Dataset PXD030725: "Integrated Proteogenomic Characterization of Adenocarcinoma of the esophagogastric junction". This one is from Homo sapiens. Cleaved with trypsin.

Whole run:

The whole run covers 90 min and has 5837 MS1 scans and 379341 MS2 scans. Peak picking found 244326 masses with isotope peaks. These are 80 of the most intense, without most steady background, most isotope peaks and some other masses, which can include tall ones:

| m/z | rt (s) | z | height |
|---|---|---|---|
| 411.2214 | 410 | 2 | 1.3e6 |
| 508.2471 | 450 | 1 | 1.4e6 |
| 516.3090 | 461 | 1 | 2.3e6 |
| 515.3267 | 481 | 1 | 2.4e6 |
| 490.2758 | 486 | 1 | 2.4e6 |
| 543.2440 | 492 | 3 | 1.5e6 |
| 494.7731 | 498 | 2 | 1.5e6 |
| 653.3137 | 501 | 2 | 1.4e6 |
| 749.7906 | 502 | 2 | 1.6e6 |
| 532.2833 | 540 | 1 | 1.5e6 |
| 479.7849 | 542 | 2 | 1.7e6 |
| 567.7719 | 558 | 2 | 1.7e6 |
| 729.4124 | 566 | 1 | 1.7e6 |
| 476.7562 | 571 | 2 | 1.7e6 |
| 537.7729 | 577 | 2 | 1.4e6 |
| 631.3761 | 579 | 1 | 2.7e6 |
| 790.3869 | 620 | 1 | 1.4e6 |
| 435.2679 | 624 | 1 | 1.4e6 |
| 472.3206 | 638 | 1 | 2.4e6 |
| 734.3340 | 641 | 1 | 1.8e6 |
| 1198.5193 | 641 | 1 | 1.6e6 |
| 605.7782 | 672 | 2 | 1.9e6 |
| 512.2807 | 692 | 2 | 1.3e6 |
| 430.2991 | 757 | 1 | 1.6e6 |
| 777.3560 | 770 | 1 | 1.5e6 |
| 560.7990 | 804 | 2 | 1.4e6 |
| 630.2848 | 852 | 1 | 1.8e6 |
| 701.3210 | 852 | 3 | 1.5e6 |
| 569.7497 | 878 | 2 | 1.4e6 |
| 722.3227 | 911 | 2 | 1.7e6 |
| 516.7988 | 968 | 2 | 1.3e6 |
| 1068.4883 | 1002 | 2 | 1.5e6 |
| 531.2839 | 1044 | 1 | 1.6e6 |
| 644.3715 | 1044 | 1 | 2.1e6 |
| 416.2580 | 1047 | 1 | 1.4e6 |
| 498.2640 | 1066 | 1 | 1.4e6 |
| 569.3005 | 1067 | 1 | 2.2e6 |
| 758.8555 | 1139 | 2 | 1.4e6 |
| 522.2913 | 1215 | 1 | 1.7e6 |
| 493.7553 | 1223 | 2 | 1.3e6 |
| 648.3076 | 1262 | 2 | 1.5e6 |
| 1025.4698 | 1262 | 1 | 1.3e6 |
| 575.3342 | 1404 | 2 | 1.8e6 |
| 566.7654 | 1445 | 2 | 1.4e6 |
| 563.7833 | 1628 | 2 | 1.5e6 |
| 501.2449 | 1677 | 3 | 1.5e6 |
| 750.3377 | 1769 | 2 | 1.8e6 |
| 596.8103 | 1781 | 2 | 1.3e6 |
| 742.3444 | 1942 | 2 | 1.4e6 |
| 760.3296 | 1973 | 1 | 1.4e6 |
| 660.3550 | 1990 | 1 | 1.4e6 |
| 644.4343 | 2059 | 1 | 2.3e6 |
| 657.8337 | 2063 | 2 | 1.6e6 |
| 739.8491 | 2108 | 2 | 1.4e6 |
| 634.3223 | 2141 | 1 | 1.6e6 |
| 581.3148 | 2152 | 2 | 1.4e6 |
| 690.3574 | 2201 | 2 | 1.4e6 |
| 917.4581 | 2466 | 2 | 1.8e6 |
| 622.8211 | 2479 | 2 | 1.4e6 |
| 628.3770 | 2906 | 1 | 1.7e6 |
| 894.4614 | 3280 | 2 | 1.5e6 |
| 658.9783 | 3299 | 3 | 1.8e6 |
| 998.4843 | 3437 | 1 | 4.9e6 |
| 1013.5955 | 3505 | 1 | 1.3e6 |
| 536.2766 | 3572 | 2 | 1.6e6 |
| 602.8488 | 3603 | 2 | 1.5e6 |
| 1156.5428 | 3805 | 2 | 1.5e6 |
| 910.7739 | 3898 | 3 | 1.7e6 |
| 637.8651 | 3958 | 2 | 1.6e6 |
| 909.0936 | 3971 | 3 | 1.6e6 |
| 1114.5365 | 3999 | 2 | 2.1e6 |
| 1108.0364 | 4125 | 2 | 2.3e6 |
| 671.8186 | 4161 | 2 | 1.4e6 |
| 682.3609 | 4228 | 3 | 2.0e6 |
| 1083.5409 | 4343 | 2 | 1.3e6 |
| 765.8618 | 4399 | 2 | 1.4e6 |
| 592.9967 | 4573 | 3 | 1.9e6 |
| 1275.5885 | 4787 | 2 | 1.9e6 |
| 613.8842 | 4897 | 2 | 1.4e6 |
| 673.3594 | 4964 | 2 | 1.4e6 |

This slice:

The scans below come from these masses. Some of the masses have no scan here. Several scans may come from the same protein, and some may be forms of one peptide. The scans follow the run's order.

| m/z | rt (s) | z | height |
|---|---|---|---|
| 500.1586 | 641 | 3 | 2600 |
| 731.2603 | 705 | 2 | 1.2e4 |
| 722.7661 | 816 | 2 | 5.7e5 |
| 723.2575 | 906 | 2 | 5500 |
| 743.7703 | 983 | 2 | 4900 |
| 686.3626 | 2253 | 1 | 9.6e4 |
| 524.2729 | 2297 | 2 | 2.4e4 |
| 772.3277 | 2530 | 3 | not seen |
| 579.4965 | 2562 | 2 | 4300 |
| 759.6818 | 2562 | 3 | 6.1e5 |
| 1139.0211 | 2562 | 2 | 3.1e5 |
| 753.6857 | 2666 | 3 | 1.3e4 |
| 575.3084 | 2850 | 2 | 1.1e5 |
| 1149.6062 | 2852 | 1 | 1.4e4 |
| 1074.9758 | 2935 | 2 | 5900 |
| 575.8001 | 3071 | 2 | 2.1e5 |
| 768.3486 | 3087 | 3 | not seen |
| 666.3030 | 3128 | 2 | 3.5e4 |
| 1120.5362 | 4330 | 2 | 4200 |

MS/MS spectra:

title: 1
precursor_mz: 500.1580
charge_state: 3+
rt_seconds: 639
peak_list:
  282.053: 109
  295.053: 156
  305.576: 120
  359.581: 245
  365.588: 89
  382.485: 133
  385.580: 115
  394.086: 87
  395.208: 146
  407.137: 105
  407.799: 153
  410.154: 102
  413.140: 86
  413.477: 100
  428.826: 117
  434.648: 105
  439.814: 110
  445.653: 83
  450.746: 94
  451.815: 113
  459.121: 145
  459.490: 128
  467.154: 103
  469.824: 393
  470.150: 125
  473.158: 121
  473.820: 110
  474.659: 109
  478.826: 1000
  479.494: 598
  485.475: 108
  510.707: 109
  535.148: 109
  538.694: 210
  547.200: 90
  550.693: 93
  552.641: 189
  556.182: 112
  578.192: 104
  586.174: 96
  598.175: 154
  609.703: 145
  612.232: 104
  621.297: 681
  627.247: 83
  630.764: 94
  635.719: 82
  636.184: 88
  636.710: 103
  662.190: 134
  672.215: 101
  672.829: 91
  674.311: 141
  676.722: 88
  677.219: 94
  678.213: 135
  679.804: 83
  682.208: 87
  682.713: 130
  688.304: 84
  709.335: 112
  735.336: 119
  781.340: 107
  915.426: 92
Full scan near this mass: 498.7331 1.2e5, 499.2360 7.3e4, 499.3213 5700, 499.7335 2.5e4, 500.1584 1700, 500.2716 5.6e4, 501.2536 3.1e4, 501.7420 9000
Match: M(ox)DC(cam)QEC(cam)PEGYR with a calcium ion in place of two protons (+37.947 Da) (unlocalised) - low, 40%
Protein: Filamin-A (FLNA, P21333), if the peptide is right
What each peak is: 395.208 is y3, 621.297 is y5, 781.340 is y6, 474.659 is y7 2+, 538.694 is y8 2+, 609.703 is y9-H2O 2+

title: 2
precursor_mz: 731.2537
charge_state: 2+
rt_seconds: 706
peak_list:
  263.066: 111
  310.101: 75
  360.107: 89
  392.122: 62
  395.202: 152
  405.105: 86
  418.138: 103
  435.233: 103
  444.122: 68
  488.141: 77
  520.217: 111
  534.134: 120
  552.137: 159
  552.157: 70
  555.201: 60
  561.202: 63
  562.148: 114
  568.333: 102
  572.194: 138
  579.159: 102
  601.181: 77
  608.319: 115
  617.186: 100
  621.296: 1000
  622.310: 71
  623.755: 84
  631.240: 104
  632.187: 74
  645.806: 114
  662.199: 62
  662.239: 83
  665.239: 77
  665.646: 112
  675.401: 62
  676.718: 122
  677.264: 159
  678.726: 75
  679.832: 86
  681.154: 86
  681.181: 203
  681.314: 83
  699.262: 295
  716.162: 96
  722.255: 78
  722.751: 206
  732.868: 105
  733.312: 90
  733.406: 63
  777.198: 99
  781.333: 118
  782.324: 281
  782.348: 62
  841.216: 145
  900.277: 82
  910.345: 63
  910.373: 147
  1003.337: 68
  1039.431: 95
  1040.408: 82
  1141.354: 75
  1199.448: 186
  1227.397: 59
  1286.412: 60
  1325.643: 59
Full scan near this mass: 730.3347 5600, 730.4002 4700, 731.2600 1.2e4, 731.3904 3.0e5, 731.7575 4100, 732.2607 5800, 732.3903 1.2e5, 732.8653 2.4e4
Match: M(ox)DC(cam)Q(deam)EC(cam)PEGYR - high, 99%
Protein: Filamin-A (FLNA, P21333)
What each peak is: 395.202 is y3, 621.296 is y5, 781.333 is y6, 910.373 is y7, 1039.431 is y8, 520.217 is y8 2+, 1199.448 is y9, 263.066 is b2, 552.137 is b4, 681.181 is b5, 841.216 is b6, 488.141 is b4-CH4SO, 534.134 is b4-H2O, 617.186 is b5-CH4SO, 699.262 is precursor-CH4SO 2+, 722.255 is precursor-H2O 2+, 722.751 is precursor-NH3 2+, 405.105 is internal DC(cam)Q(deam)

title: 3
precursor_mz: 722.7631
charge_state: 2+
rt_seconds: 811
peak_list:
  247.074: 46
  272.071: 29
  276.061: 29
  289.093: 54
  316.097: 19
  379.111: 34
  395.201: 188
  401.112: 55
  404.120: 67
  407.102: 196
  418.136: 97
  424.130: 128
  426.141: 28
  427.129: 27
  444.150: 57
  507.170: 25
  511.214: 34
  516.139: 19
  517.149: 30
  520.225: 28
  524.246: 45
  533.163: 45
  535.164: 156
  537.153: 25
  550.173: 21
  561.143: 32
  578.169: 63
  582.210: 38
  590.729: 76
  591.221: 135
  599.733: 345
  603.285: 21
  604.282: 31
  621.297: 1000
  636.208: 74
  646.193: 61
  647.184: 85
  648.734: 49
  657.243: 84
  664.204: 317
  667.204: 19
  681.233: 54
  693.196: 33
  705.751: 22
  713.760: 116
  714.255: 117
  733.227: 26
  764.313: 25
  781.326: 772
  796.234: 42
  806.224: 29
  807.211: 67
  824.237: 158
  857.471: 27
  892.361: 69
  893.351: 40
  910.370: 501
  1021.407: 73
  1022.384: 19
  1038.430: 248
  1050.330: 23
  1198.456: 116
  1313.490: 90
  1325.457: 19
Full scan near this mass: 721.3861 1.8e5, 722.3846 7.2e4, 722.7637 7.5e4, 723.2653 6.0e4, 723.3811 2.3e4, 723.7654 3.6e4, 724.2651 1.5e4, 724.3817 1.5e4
Compared with scan 2, this peptide measures about 16.98 Da lighter. Recurring here: that scan's y3, y5, y6 and y7. Moved by the same mass: that scan's b4 to 535.164, b5 to 664.204, b6 to 824.237.
Match: MDC(cam)QEC(cam)PEGYR - high, 99%
Protein: Filamin-A (FLNA, P21333)
What each peak is: 395.201 is y3, 524.246 is y4, 621.297 is y5, 781.326 is y6, 910.370 is y7, 1038.430 is y8, 1198.456 is y9, 599.733 is y9 2+, 1313.490 is y10, 657.243 is y10 2+, 247.074 is b2, 407.102 is b3, 535.164 is b4, 664.204 is b5, 824.237 is b6, 1050.330 is b8, 603.285 is y5-H2O, 892.361 is y7-H2O, 893.351 is y7-NH3, 1021.407 is y8-NH3, 590.729 is y9-H2O 2+, 591.221 is y9-NH3 2+, 648.734 is y10-NH3 2+, 517.149 is b4-H2O, 646.193 is b5-H2O, 647.184 is b5-NH3, 806.224 is b6-H2O, 807.211 is b6-NH3, 379.111 is a3, 507.170 is a4, 636.208 is a5, 713.760 is precursor-H2O 2+, 714.255 is precursor-NH3 2+, 289.093 is internal C(cam)Q, 404.120 is internal DC(cam)Q, 418.136 is internal C(cam)QE, 444.150 is internal C(cam)PEG, 533.163 is internal DC(cam)QE, 578.169 is internal C(cam)QEC(cam)

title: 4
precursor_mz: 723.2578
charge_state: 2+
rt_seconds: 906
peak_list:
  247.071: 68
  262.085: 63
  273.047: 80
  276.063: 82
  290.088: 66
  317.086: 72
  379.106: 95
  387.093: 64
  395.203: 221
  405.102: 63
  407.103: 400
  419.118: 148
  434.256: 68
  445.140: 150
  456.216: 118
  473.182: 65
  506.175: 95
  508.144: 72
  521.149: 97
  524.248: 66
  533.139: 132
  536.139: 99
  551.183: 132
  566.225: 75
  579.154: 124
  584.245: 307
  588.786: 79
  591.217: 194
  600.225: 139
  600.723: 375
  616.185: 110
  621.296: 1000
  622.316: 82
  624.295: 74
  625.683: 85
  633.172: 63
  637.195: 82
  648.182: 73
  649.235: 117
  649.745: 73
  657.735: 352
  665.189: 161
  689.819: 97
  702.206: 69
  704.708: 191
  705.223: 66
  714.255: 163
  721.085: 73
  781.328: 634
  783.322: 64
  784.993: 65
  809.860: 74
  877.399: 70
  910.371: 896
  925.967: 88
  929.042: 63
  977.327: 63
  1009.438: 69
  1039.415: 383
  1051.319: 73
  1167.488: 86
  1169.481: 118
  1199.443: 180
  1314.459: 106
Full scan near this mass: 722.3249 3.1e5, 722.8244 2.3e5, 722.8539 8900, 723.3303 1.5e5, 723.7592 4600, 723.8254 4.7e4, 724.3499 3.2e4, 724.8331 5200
Compared with scan 3, this peptide measures about 0.99 Da heavier. Recurring here: that scan's b2, b3, y3, y4, y5, y6 and y7. Moved by the same mass, divided by the ion's charge: that scan's b5 to 665.189, b8 to 1051.319, y8 to 1039.415, y9 to 1199.443, y9 2+ to 600.225.
Match: MDC(cam)Q(deam)EC(cam)PEGYR - high, 99%
Protein: Filamin-A (FLNA, P21333)
What each peak is: 395.203 is y3, 524.248 is y4, 621.296 is y5, 781.328 is y6, 910.371 is y7, 1039.415 is y8, 1199.443 is y9, 600.225 is y9 2+, 1314.459 is y10, 657.735 is y10 2+, 247.071 is b2, 407.103 is b3, 536.139 is b4, 665.189 is b5, 1051.319 is b8, 591.217 is y9-H2O 2+, 649.235 is y10-NH3 2+, 379.106 is a3, 637.195 is a5, 714.255 is precursor-H2O 2+, 276.063 is internal DC(cam), 579.154 is internal C(cam)Q(deam)EC(cam)

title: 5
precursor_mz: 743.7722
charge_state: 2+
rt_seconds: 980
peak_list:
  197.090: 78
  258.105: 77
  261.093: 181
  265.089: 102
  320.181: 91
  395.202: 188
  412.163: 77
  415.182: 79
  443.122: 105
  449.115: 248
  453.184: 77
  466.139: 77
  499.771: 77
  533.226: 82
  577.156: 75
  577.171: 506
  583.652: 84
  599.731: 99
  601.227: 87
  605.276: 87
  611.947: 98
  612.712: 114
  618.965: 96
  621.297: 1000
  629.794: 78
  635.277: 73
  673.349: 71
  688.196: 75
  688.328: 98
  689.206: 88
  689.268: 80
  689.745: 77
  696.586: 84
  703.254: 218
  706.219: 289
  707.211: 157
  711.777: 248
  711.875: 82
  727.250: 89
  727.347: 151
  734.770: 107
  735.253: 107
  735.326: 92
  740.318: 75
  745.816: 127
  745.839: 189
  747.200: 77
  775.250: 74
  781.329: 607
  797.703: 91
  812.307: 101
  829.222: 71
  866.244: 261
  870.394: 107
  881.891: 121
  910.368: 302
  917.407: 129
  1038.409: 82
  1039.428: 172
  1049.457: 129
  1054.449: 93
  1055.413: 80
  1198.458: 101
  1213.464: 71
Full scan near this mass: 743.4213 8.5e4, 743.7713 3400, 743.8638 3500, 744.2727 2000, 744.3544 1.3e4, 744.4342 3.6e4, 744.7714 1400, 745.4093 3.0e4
Against scan 2, this peptide measures about 25.04 Da heavier. The peaks in common include that scan's y3, y5, y6 and y7. Moved by the same mass: scan 2's b4 to 577.171, b5 to 706.219, b6 to 866.244.
Match: (+26)-M(ox)DC(cam)QEC(cam)PEGYR - fairly high, 90%
Protein: Filamin-A (FLNA, P21333)
What each peak is: 395.202 is y3, 621.297 is y5, 781.329 is y6, 910.368 is y7, 1198.458 is y9, 599.731 is y9 2+, 449.115 is b3, 577.171 is b4, 706.219 is b5, 866.244 is b6, 688.196 is b5-H2O, 261.093 is a2, 734.770 is precursor-H2O 2+, 735.253 is precursor-NH3 2+, 258.105 is internal QE

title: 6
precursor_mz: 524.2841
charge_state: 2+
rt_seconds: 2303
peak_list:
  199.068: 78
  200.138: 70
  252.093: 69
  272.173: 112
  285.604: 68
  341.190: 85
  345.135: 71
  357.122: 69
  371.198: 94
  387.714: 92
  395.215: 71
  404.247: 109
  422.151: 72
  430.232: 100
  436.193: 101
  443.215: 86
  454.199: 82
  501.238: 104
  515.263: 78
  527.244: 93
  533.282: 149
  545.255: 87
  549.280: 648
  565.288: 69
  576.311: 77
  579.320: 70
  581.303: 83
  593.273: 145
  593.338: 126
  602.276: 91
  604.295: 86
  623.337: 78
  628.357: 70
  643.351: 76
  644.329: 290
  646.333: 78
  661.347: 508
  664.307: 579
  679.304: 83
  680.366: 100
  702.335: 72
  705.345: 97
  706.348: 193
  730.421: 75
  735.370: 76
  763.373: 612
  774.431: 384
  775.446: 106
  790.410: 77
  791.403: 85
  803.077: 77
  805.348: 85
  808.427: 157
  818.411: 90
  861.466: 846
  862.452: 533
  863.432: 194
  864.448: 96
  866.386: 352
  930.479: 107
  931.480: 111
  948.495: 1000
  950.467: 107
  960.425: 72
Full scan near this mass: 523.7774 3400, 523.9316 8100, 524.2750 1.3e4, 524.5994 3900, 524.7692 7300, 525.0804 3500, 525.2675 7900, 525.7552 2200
Match: VSSLQESGLK - high, 99%
Protein: Filamin-A (FLNA, P21333)
What each peak is: 404.247 is y4, 533.282 is y5, 661.347 is y6, 774.431 is y7, 387.714 is y7 2+, 861.466 is y8, 948.495 is y9, 644.329 is b6, 930.479 is y9-H2O, 931.480 is y9-NH3, 345.135 is internal QES

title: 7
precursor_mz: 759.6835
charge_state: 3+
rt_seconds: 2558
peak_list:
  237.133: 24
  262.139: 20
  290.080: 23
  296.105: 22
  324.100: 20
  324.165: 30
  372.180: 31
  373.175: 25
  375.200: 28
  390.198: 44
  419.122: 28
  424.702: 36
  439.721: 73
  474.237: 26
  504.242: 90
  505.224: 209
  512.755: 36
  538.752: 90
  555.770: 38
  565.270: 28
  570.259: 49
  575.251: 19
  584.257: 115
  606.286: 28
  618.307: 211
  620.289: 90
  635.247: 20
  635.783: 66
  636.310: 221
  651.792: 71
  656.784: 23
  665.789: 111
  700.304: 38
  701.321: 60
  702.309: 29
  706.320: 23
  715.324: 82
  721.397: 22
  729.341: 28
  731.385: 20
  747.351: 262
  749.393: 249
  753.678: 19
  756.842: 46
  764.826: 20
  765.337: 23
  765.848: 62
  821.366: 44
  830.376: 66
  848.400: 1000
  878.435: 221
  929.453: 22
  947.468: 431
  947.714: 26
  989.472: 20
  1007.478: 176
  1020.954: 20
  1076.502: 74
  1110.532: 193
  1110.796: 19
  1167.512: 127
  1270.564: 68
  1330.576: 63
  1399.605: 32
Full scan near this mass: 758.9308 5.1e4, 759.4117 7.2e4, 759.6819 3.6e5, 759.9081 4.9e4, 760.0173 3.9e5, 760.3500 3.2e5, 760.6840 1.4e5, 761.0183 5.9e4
Match: VHSPSGALEEC(cam)YVTEIDQDK - high, 99%
Protein: Filamin-A (FLNA, P21333)
What each peak is: 262.139 is y2, 390.198 is y3, 505.224 is y4, 618.307 is y5, 747.351 is y6, 848.400 is y7, 424.702 is y7 2+, 947.468 is y8, 474.237 is y8 2+, 1110.532 is y9, 555.770 is y9 2+, 1270.564 is y10, 635.783 is y10 2+, 1399.605 is y11, 700.304 is y11 2+, 764.826 is y12 2+, 821.366 is y13 2+, 1020.954 is y18 2+, 237.133 is b2, 324.165 is b3, 565.270 is b6, 636.310 is b7, 749.393 is b8, 375.200 is b8 2+, 878.435 is b9, 439.721 is b9 2+, 1007.478 is b10, 504.242 is b10 2+, 1167.512 is b11, 584.257 is b11 2+, 1330.576 is b12, 665.789 is b12 2+, 715.324 is b13 2+, 765.848 is b14 2+, 830.376 is b15 2+, 373.175 is y3-NH3, 729.341 is y6-H2O, 929.453 is y8-H2O, 731.385 is b8-H2O, 989.472 is b10-H2O, 575.251 is b11-H2O 2+, 656.784 is b12-H2O 2+, 706.320 is b13-H2O 2+, 756.842 is b14-H2O 2+, 721.397 is a8, 753.678 is precursor-H2O 3+, 290.080 is internal EC(cam), 296.105 is internal C(cam)Y-CO, 324.100 is internal C(cam)Y, 419.122 is internal EEC(cam)

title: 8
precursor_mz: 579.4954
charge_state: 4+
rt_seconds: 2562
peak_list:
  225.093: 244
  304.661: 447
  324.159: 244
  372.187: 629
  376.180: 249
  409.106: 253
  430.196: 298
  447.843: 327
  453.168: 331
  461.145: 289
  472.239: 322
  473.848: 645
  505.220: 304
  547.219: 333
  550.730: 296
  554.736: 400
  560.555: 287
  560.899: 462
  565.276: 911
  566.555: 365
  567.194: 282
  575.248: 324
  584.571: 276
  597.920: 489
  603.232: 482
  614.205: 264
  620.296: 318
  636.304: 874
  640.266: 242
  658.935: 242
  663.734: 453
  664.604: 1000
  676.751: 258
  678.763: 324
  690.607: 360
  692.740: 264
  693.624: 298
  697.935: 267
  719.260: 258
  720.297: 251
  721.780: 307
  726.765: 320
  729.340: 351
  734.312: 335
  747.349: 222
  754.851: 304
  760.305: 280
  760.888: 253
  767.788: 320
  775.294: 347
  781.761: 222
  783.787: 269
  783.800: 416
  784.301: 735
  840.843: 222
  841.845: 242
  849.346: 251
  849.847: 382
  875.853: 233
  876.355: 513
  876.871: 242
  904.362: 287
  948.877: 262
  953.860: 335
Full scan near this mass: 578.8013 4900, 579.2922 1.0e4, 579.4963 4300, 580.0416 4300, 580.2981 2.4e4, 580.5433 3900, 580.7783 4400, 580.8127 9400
Match: VHSPSGALEEC(cam)YVTEIDQDK plus a calcium ion in place of two protons (+37.947 Da), site not determined - low, 40%
Protein: Filamin-A (FLNA, P21333), if the peptide is right
What each peak is: 505.220 is y4, 747.349 is y6, 783.800 is y12 2+, 875.853 is y14 2+, 904.362 is y15 2+, 554.736 is y19 4+, 565.276 is b6, 636.304 is b7, 603.232 is b11 2+, 734.312 is b13 2+, 849.346 is b15 2+, 372.187 is y3-H2O, 729.340 is y6-H2O, 775.294 is y12-NH3 2+, 575.248 is precursor-NH3 4+, 784.301 is y12 2+ iso1, 849.847 is b15 2+ iso1

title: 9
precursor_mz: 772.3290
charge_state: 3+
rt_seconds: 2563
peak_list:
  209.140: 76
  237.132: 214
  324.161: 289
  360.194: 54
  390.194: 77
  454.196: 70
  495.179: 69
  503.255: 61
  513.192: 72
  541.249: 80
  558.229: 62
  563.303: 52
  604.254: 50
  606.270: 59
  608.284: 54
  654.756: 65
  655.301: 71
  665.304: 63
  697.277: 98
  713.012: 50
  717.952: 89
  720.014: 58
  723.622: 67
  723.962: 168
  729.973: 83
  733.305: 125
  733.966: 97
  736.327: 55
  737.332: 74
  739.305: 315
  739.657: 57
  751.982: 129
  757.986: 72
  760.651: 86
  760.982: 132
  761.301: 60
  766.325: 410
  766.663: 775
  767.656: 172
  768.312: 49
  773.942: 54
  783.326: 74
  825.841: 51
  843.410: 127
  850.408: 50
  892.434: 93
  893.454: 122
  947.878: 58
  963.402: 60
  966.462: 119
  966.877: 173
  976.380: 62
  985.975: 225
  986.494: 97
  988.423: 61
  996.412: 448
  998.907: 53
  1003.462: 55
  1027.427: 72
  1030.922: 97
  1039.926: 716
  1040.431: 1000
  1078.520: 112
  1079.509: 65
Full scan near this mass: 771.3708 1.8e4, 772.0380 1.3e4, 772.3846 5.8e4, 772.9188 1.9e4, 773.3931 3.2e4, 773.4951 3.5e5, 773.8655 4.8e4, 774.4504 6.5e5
Match: unknown

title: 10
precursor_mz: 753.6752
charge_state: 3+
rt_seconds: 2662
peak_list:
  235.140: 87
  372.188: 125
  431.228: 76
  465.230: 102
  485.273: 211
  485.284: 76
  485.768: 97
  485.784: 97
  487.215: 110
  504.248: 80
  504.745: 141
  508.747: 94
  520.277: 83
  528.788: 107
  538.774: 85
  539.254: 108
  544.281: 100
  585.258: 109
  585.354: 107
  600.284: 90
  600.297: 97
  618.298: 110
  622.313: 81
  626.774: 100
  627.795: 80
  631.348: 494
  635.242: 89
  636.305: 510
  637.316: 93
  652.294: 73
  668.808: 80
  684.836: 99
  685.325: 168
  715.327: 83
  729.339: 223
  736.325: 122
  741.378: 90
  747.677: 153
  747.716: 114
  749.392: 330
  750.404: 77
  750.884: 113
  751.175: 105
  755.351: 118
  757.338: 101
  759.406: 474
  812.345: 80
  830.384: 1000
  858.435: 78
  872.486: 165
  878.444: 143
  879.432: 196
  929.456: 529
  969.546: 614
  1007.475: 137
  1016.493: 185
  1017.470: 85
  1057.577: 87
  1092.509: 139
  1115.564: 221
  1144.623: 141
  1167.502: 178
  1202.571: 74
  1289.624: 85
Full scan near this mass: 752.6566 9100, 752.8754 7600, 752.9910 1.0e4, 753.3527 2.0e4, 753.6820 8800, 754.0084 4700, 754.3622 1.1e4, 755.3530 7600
Relative to scan 7, this peptide measures about 18.02 Da lighter. Shared peaks include scan 7's b7, b8, b9, b10, b10 2+, b11 and b13 2+. Moved by the same mass, divided by the ion's charge: that scan's y6 to 729.339, y7 to 830.384, y8 to 929.456, y8 2+ to 465.230, y9 to 1092.509.
Match: VHSPSGALEEC(cam)YVTEIDQD(-h2o)K - medium, 70%; or VHSPSGALEEC(cam)YVTEID(-h2o)QDK - very low, 20%
Positional isomers that this scan does not fully resolve.
Protein: Filamin-A (FLNA, P21333)
What each peak is, assuming the first: 372.188 is y3, 487.215 is y4, 600.297 is y5, 729.339 is y6, 830.384 is y7, 929.456 is y8, 465.230 is y8 2+, 1092.509 is y9, 626.774 is y10 2+, 636.305 is b7, 749.392 is b8, 878.444 is b9, 1007.475 is b10, 504.248 is b10 2+, 1167.502 is b11, 715.327 is b13 2+, 618.298 is b7-H2O, 747.677 is precursor-H2O 3+

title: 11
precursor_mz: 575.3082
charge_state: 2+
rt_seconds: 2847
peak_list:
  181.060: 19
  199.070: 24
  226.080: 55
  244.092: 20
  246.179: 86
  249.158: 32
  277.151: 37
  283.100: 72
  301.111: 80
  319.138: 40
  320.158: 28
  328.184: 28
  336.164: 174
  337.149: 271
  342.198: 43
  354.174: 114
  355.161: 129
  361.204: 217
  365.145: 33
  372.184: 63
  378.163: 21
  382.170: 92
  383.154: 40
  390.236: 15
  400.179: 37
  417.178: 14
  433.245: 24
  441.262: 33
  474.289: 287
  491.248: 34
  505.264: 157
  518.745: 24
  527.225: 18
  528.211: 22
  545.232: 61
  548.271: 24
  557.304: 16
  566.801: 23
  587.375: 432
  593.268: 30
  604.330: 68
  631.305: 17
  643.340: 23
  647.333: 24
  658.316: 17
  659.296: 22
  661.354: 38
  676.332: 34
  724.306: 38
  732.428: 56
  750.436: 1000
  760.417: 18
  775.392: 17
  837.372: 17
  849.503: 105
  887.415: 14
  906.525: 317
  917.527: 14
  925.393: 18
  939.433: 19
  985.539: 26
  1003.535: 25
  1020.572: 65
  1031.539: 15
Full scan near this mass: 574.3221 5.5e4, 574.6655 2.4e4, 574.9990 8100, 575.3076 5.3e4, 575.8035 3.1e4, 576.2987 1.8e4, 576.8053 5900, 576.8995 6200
Match: ENGVYLIDVK - high, 99%
Protein: Filamin-A (FLNA, P21333)
What each peak is: 246.179 is y2, 361.204 is y3, 474.289 is y4, 587.375 is y5, 750.436 is y6, 849.503 is y7, 906.525 is y8, 1020.572 is y9, 244.092 is b2, 301.111 is b3, 400.179 is b4, 676.332 is b6, 732.428 is y6-H2O, 1003.535 is y9-NH3, 226.080 is b2-H2O, 283.100 is b3-H2O, 382.170 is b4-H2O, 383.154 is b4-NH3, 545.232 is b5-H2O, 658.316 is b6-H2O, 659.296 is b6-NH3, 887.415 is b8-NH3, 372.184 is a4, 566.801 is precursor-NH3 2+, 249.158 is internal YL-CO, 277.151 is internal YL, 320.158 is internal GVY, 328.184 is internal IDV, 342.198 is internal LID, 390.236 is internal YLI, 433.245 is internal GVYL, 505.264 is internal YLID

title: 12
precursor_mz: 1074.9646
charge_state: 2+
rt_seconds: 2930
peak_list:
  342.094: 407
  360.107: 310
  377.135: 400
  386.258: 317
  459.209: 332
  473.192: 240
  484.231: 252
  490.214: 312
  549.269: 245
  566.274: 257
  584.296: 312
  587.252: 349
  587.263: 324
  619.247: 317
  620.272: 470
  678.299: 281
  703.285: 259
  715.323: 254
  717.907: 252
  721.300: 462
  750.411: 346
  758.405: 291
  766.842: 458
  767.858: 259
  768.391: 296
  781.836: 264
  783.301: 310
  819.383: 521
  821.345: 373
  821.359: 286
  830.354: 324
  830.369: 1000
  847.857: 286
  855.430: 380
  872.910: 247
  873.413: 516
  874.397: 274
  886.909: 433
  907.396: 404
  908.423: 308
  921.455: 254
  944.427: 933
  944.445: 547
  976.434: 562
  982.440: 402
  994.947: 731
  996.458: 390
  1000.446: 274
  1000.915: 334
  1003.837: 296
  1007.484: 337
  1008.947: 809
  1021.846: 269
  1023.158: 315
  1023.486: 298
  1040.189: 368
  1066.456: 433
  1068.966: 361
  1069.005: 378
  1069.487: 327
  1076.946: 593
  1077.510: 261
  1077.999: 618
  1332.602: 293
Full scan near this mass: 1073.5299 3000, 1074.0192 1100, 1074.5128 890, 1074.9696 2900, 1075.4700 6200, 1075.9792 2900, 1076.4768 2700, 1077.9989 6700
Against scan 7, this peptide measures about 128.11 Da lighter. Recurring here: that scan's b10, b13 2+ and b15 2+. Moved by the same mass: scan 7's y6 to 619.247 (y5 here), y9 to 982.440 (y8 here).
Match: VHSPSGALEEC(cam)YVTEIDQD - medium, 75%
Protein: Filamin-A (FLNA, P21333), if the peptide is right
What each peak is: 377.135 is y3, 490.214 is y4, 619.247 is y5, 819.383 is y7, 982.440 is y8, 1007.484 is b10, 715.323 is b13 2+, 830.369 is b15 2+, 886.909 is b16 2+, 944.427 is b17 2+, 360.107 is y3-NH3, 473.192 is y4-NH3, 703.285 is y6-NH3, 821.359 is b15-H2O 2+, 1066.456 is precursor-NH3 2+, 459.209 is internal TEID

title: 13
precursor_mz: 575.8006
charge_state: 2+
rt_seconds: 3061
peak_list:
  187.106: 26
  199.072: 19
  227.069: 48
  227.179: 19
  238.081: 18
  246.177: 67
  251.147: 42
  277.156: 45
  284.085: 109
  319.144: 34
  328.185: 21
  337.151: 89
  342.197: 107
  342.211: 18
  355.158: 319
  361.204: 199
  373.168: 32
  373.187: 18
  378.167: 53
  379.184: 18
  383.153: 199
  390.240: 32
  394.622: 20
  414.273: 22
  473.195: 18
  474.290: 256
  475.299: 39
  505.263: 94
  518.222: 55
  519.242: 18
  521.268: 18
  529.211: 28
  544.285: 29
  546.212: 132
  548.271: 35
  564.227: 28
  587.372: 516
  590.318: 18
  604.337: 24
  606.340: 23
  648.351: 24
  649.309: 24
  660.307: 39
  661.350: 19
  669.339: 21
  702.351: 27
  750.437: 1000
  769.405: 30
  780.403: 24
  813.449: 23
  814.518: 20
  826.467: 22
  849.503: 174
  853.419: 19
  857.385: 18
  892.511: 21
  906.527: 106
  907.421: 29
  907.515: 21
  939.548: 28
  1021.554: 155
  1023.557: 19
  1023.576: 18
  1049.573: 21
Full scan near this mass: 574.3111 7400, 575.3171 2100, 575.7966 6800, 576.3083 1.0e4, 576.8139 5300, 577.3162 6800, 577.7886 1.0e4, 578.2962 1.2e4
Relative to scan 11, the neutral mass is about 0.98 Da heavier. Recurring here: scan 11's y2, y3, y4, y5, y6, y7 and y8. Moved by the same mass: scan 11's y9 to 1021.554.
Match: EN(deam)GVYLIDVK - high, 99%
Protein: Filamin-A (FLNA, P21333)
What each peak is: 246.177 is y2, 361.204 is y3, 474.290 is y4, 587.372 is y5, 750.437 is y6, 849.503 is y7, 906.527 is y8, 1021.554 is y9, 564.227 is b5, 284.085 is b3-H2O, 383.153 is b4-H2O, 546.212 is b5-H2O, 328.185 is internal IDV, 505.263 is internal YLID

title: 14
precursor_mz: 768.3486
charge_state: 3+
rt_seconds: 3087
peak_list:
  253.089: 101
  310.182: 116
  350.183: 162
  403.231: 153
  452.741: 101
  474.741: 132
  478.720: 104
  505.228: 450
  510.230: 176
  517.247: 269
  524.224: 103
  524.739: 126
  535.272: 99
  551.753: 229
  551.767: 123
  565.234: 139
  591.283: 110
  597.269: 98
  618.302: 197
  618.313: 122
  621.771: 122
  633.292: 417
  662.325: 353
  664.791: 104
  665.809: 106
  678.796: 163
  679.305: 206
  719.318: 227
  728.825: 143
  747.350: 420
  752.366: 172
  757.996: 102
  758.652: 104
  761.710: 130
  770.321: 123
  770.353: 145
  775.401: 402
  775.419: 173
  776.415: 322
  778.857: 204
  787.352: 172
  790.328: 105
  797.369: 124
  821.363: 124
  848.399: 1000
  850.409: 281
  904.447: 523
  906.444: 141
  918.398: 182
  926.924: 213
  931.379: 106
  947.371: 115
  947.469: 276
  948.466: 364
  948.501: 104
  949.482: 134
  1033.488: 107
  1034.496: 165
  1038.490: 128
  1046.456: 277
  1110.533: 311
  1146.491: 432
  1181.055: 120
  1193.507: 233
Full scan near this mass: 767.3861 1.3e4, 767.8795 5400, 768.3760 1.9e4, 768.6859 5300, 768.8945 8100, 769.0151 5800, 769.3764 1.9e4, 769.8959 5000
Relative to scan 7, the neutral mass is about 26.00 Da heavier. The peaks in common include scan 7's y4, y5, y6, y7, y8, y9 and y13 2+. Shifted by that mass, divided by the ion's charge: scan 7's b8 to 775.401, b9 to 904.447, b10 to 1033.488, b10 2+ to 517.247, b11 to 1193.507.
Match: (+26)-VHSPSGALEEC(cam)YVTEIDQDK - medium, 65%
Protein: Filamin-A (FLNA, P21333), if the peptide is right
What each peak is: 505.228 is y4, 618.313 is y5, 747.350 is y6, 848.399 is y7, 947.469 is y8, 1110.533 is y9, 821.363 is y13 2+, 350.183 is b3, 591.283 is b6, 662.325 is b7, 775.401 is b8, 904.447 is b9, 1033.488 is b10, 517.247 is b10 2+, 1193.507 is b11, 597.269 is b11 2+, 678.796 is b12 2+, 778.857 is b14 2+, 719.318 is b13-H2O 2+

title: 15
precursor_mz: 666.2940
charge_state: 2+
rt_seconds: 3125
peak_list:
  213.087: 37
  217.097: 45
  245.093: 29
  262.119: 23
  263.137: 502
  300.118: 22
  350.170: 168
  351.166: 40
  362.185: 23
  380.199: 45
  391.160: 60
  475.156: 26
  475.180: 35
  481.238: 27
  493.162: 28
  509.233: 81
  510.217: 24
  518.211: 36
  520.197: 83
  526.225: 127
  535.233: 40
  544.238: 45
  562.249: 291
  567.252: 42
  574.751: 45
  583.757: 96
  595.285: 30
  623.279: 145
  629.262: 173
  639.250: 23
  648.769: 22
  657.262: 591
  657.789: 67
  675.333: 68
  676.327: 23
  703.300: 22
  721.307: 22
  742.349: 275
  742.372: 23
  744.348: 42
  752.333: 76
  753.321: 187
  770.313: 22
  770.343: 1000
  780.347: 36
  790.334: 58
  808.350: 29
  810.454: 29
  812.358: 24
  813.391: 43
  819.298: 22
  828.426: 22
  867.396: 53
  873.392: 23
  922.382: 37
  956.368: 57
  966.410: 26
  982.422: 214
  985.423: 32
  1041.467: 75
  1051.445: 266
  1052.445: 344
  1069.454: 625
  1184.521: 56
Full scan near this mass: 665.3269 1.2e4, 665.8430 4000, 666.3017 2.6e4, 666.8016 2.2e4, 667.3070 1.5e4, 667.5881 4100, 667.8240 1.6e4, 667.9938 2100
Match: FNEEHIPDSPF - high, 99%
Protein: Filamin-A (FLNA, P21333)
What each peak is: 263.137 is y2, 350.170 is y3, 562.249 is y5, 675.333 is y6, 1184.521 is y10, 262.119 is b2, 391.160 is b3, 520.197 is b4, 657.262 is b5, 770.343 is b6, 867.396 is b7, 982.422 is b8, 1069.454 is b9, 535.233 is b9 2+, 583.757 is b10 2+, 544.238 is y5-H2O, 245.093 is b2-NH3, 639.250 is b5-H2O, 752.333 is b6-H2O, 753.321 is b6-NH3, 1051.445 is b9-H2O, 526.225 is b9-H2O 2+, 574.751 is b10-H2O 2+, 629.262 is a5, 742.349 is a6, 1041.467 is a9, 657.789 is precursor-NH3 2+, 213.087 is internal PD, 300.118 is internal PDS, 509.233 is internal EEHI, 1052.445 is b9-H2O iso1

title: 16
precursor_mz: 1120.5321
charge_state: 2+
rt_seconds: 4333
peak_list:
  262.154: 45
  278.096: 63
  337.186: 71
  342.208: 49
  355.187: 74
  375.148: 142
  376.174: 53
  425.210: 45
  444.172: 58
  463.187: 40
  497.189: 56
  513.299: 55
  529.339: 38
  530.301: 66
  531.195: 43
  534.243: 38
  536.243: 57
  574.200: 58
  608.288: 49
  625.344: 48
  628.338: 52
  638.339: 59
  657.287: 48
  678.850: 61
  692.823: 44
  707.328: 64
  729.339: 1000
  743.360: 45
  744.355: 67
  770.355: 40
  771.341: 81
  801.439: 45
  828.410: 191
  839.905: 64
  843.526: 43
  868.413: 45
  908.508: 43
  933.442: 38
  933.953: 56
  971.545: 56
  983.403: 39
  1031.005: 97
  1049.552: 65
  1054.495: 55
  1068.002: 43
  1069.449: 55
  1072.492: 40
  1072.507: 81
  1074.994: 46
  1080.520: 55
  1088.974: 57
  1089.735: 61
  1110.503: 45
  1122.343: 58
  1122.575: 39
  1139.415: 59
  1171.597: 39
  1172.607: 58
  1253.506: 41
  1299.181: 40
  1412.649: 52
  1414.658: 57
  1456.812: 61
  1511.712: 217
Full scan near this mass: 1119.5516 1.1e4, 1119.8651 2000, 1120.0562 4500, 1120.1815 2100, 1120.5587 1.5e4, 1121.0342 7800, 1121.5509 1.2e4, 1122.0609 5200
Compared with scan 15, this peptide measures about 908.48 Da heavier. The peaks in common include scan 15's b6 and b9. Moved by the same mass: that scan's y2 to 1171.597 (y12 here).
Match: FNEEHIPDSPFVVPVASPSGD - fairly high, 90%
Protein: Filamin-A (FLNA, P21333)
What each peak is: 278.096 is y3, 375.148 is y4, 729.339 is y8, 828.410 is y9, 1171.597 is y12, 770.355 is b6, 1069.449 is b9, 657.287 is b11 2+, 1412.649 is b12, 1511.712 is b13, 933.442 is b17 2+, 444.172 is y5-H2O

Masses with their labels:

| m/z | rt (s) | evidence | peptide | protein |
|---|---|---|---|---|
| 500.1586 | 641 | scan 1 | M(ox)DC(cam)QEC(cam)PEGYR plus a calcium ion in place of two protons (+37.947 Da), site not determined (only a guess) | FLNA, if the peptide is right |
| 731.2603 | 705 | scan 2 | M(ox)DC(cam)Q(deam)EC(cam)PEGYR | FLNA |
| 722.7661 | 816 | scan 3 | MDC(cam)QEC(cam)PEGYR | FLNA |
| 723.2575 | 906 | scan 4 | MDC(cam)Q(deam)EC(cam)PEGYR | FLNA |
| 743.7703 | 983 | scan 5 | (+26)-M(ox)DC(cam)QEC(cam)PEGYR | FLNA |
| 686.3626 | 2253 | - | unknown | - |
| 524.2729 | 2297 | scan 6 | VSSLQESGLK | FLNA |
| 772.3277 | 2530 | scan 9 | unknown | - |
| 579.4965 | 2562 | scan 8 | VHSPSGALEEC(cam)YVTEIDQDK and a calcium ion in place of two protons (+37.947 Da), position not fixed by the fragments (only a guess) | FLNA, if the peptide is right |
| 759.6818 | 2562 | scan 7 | VHSPSGALEEC(cam)YVTEIDQDK | FLNA |
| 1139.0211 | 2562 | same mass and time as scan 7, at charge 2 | VHSPSGALEEC(cam)YVTEIDQDK | FLNA |
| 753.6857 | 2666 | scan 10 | VHSPSGALEEC(cam)YVTEIDQD(-h2o)K (site uncertain) | FLNA |
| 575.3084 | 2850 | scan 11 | ENGVYLIDVK | FLNA |
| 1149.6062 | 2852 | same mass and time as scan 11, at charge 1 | ENGVYLIDVK | FLNA |
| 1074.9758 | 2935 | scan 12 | VHSPSGALEEC(cam)YVTEIDQD (uncertain) | FLNA, if the peptide is right |
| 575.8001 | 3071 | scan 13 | EN(deam)GVYLIDVK | FLNA |
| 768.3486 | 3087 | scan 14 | (+26)-VHSPSGALEEC(cam)YVTEIDQDK (uncertain) | FLNA, if the peptide is right |
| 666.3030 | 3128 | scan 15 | FNEEHIPDSPF | FLNA |
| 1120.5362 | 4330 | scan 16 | FNEEHIPDSPFVVPVASPSGD | FLNA |

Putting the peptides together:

- Scans 2, 3, 4, 5, 6, 7, 10, 11, 13, 15 and 16: 6 peptides of Filamin-A (FLNA, P21333). These scans cover residues 2311-2331, 2337-2346, 2368-2387, 2396-2405 and 2474-2484 of its 2647 residues. Scans 1, 8, 12 and 14 may belong here too.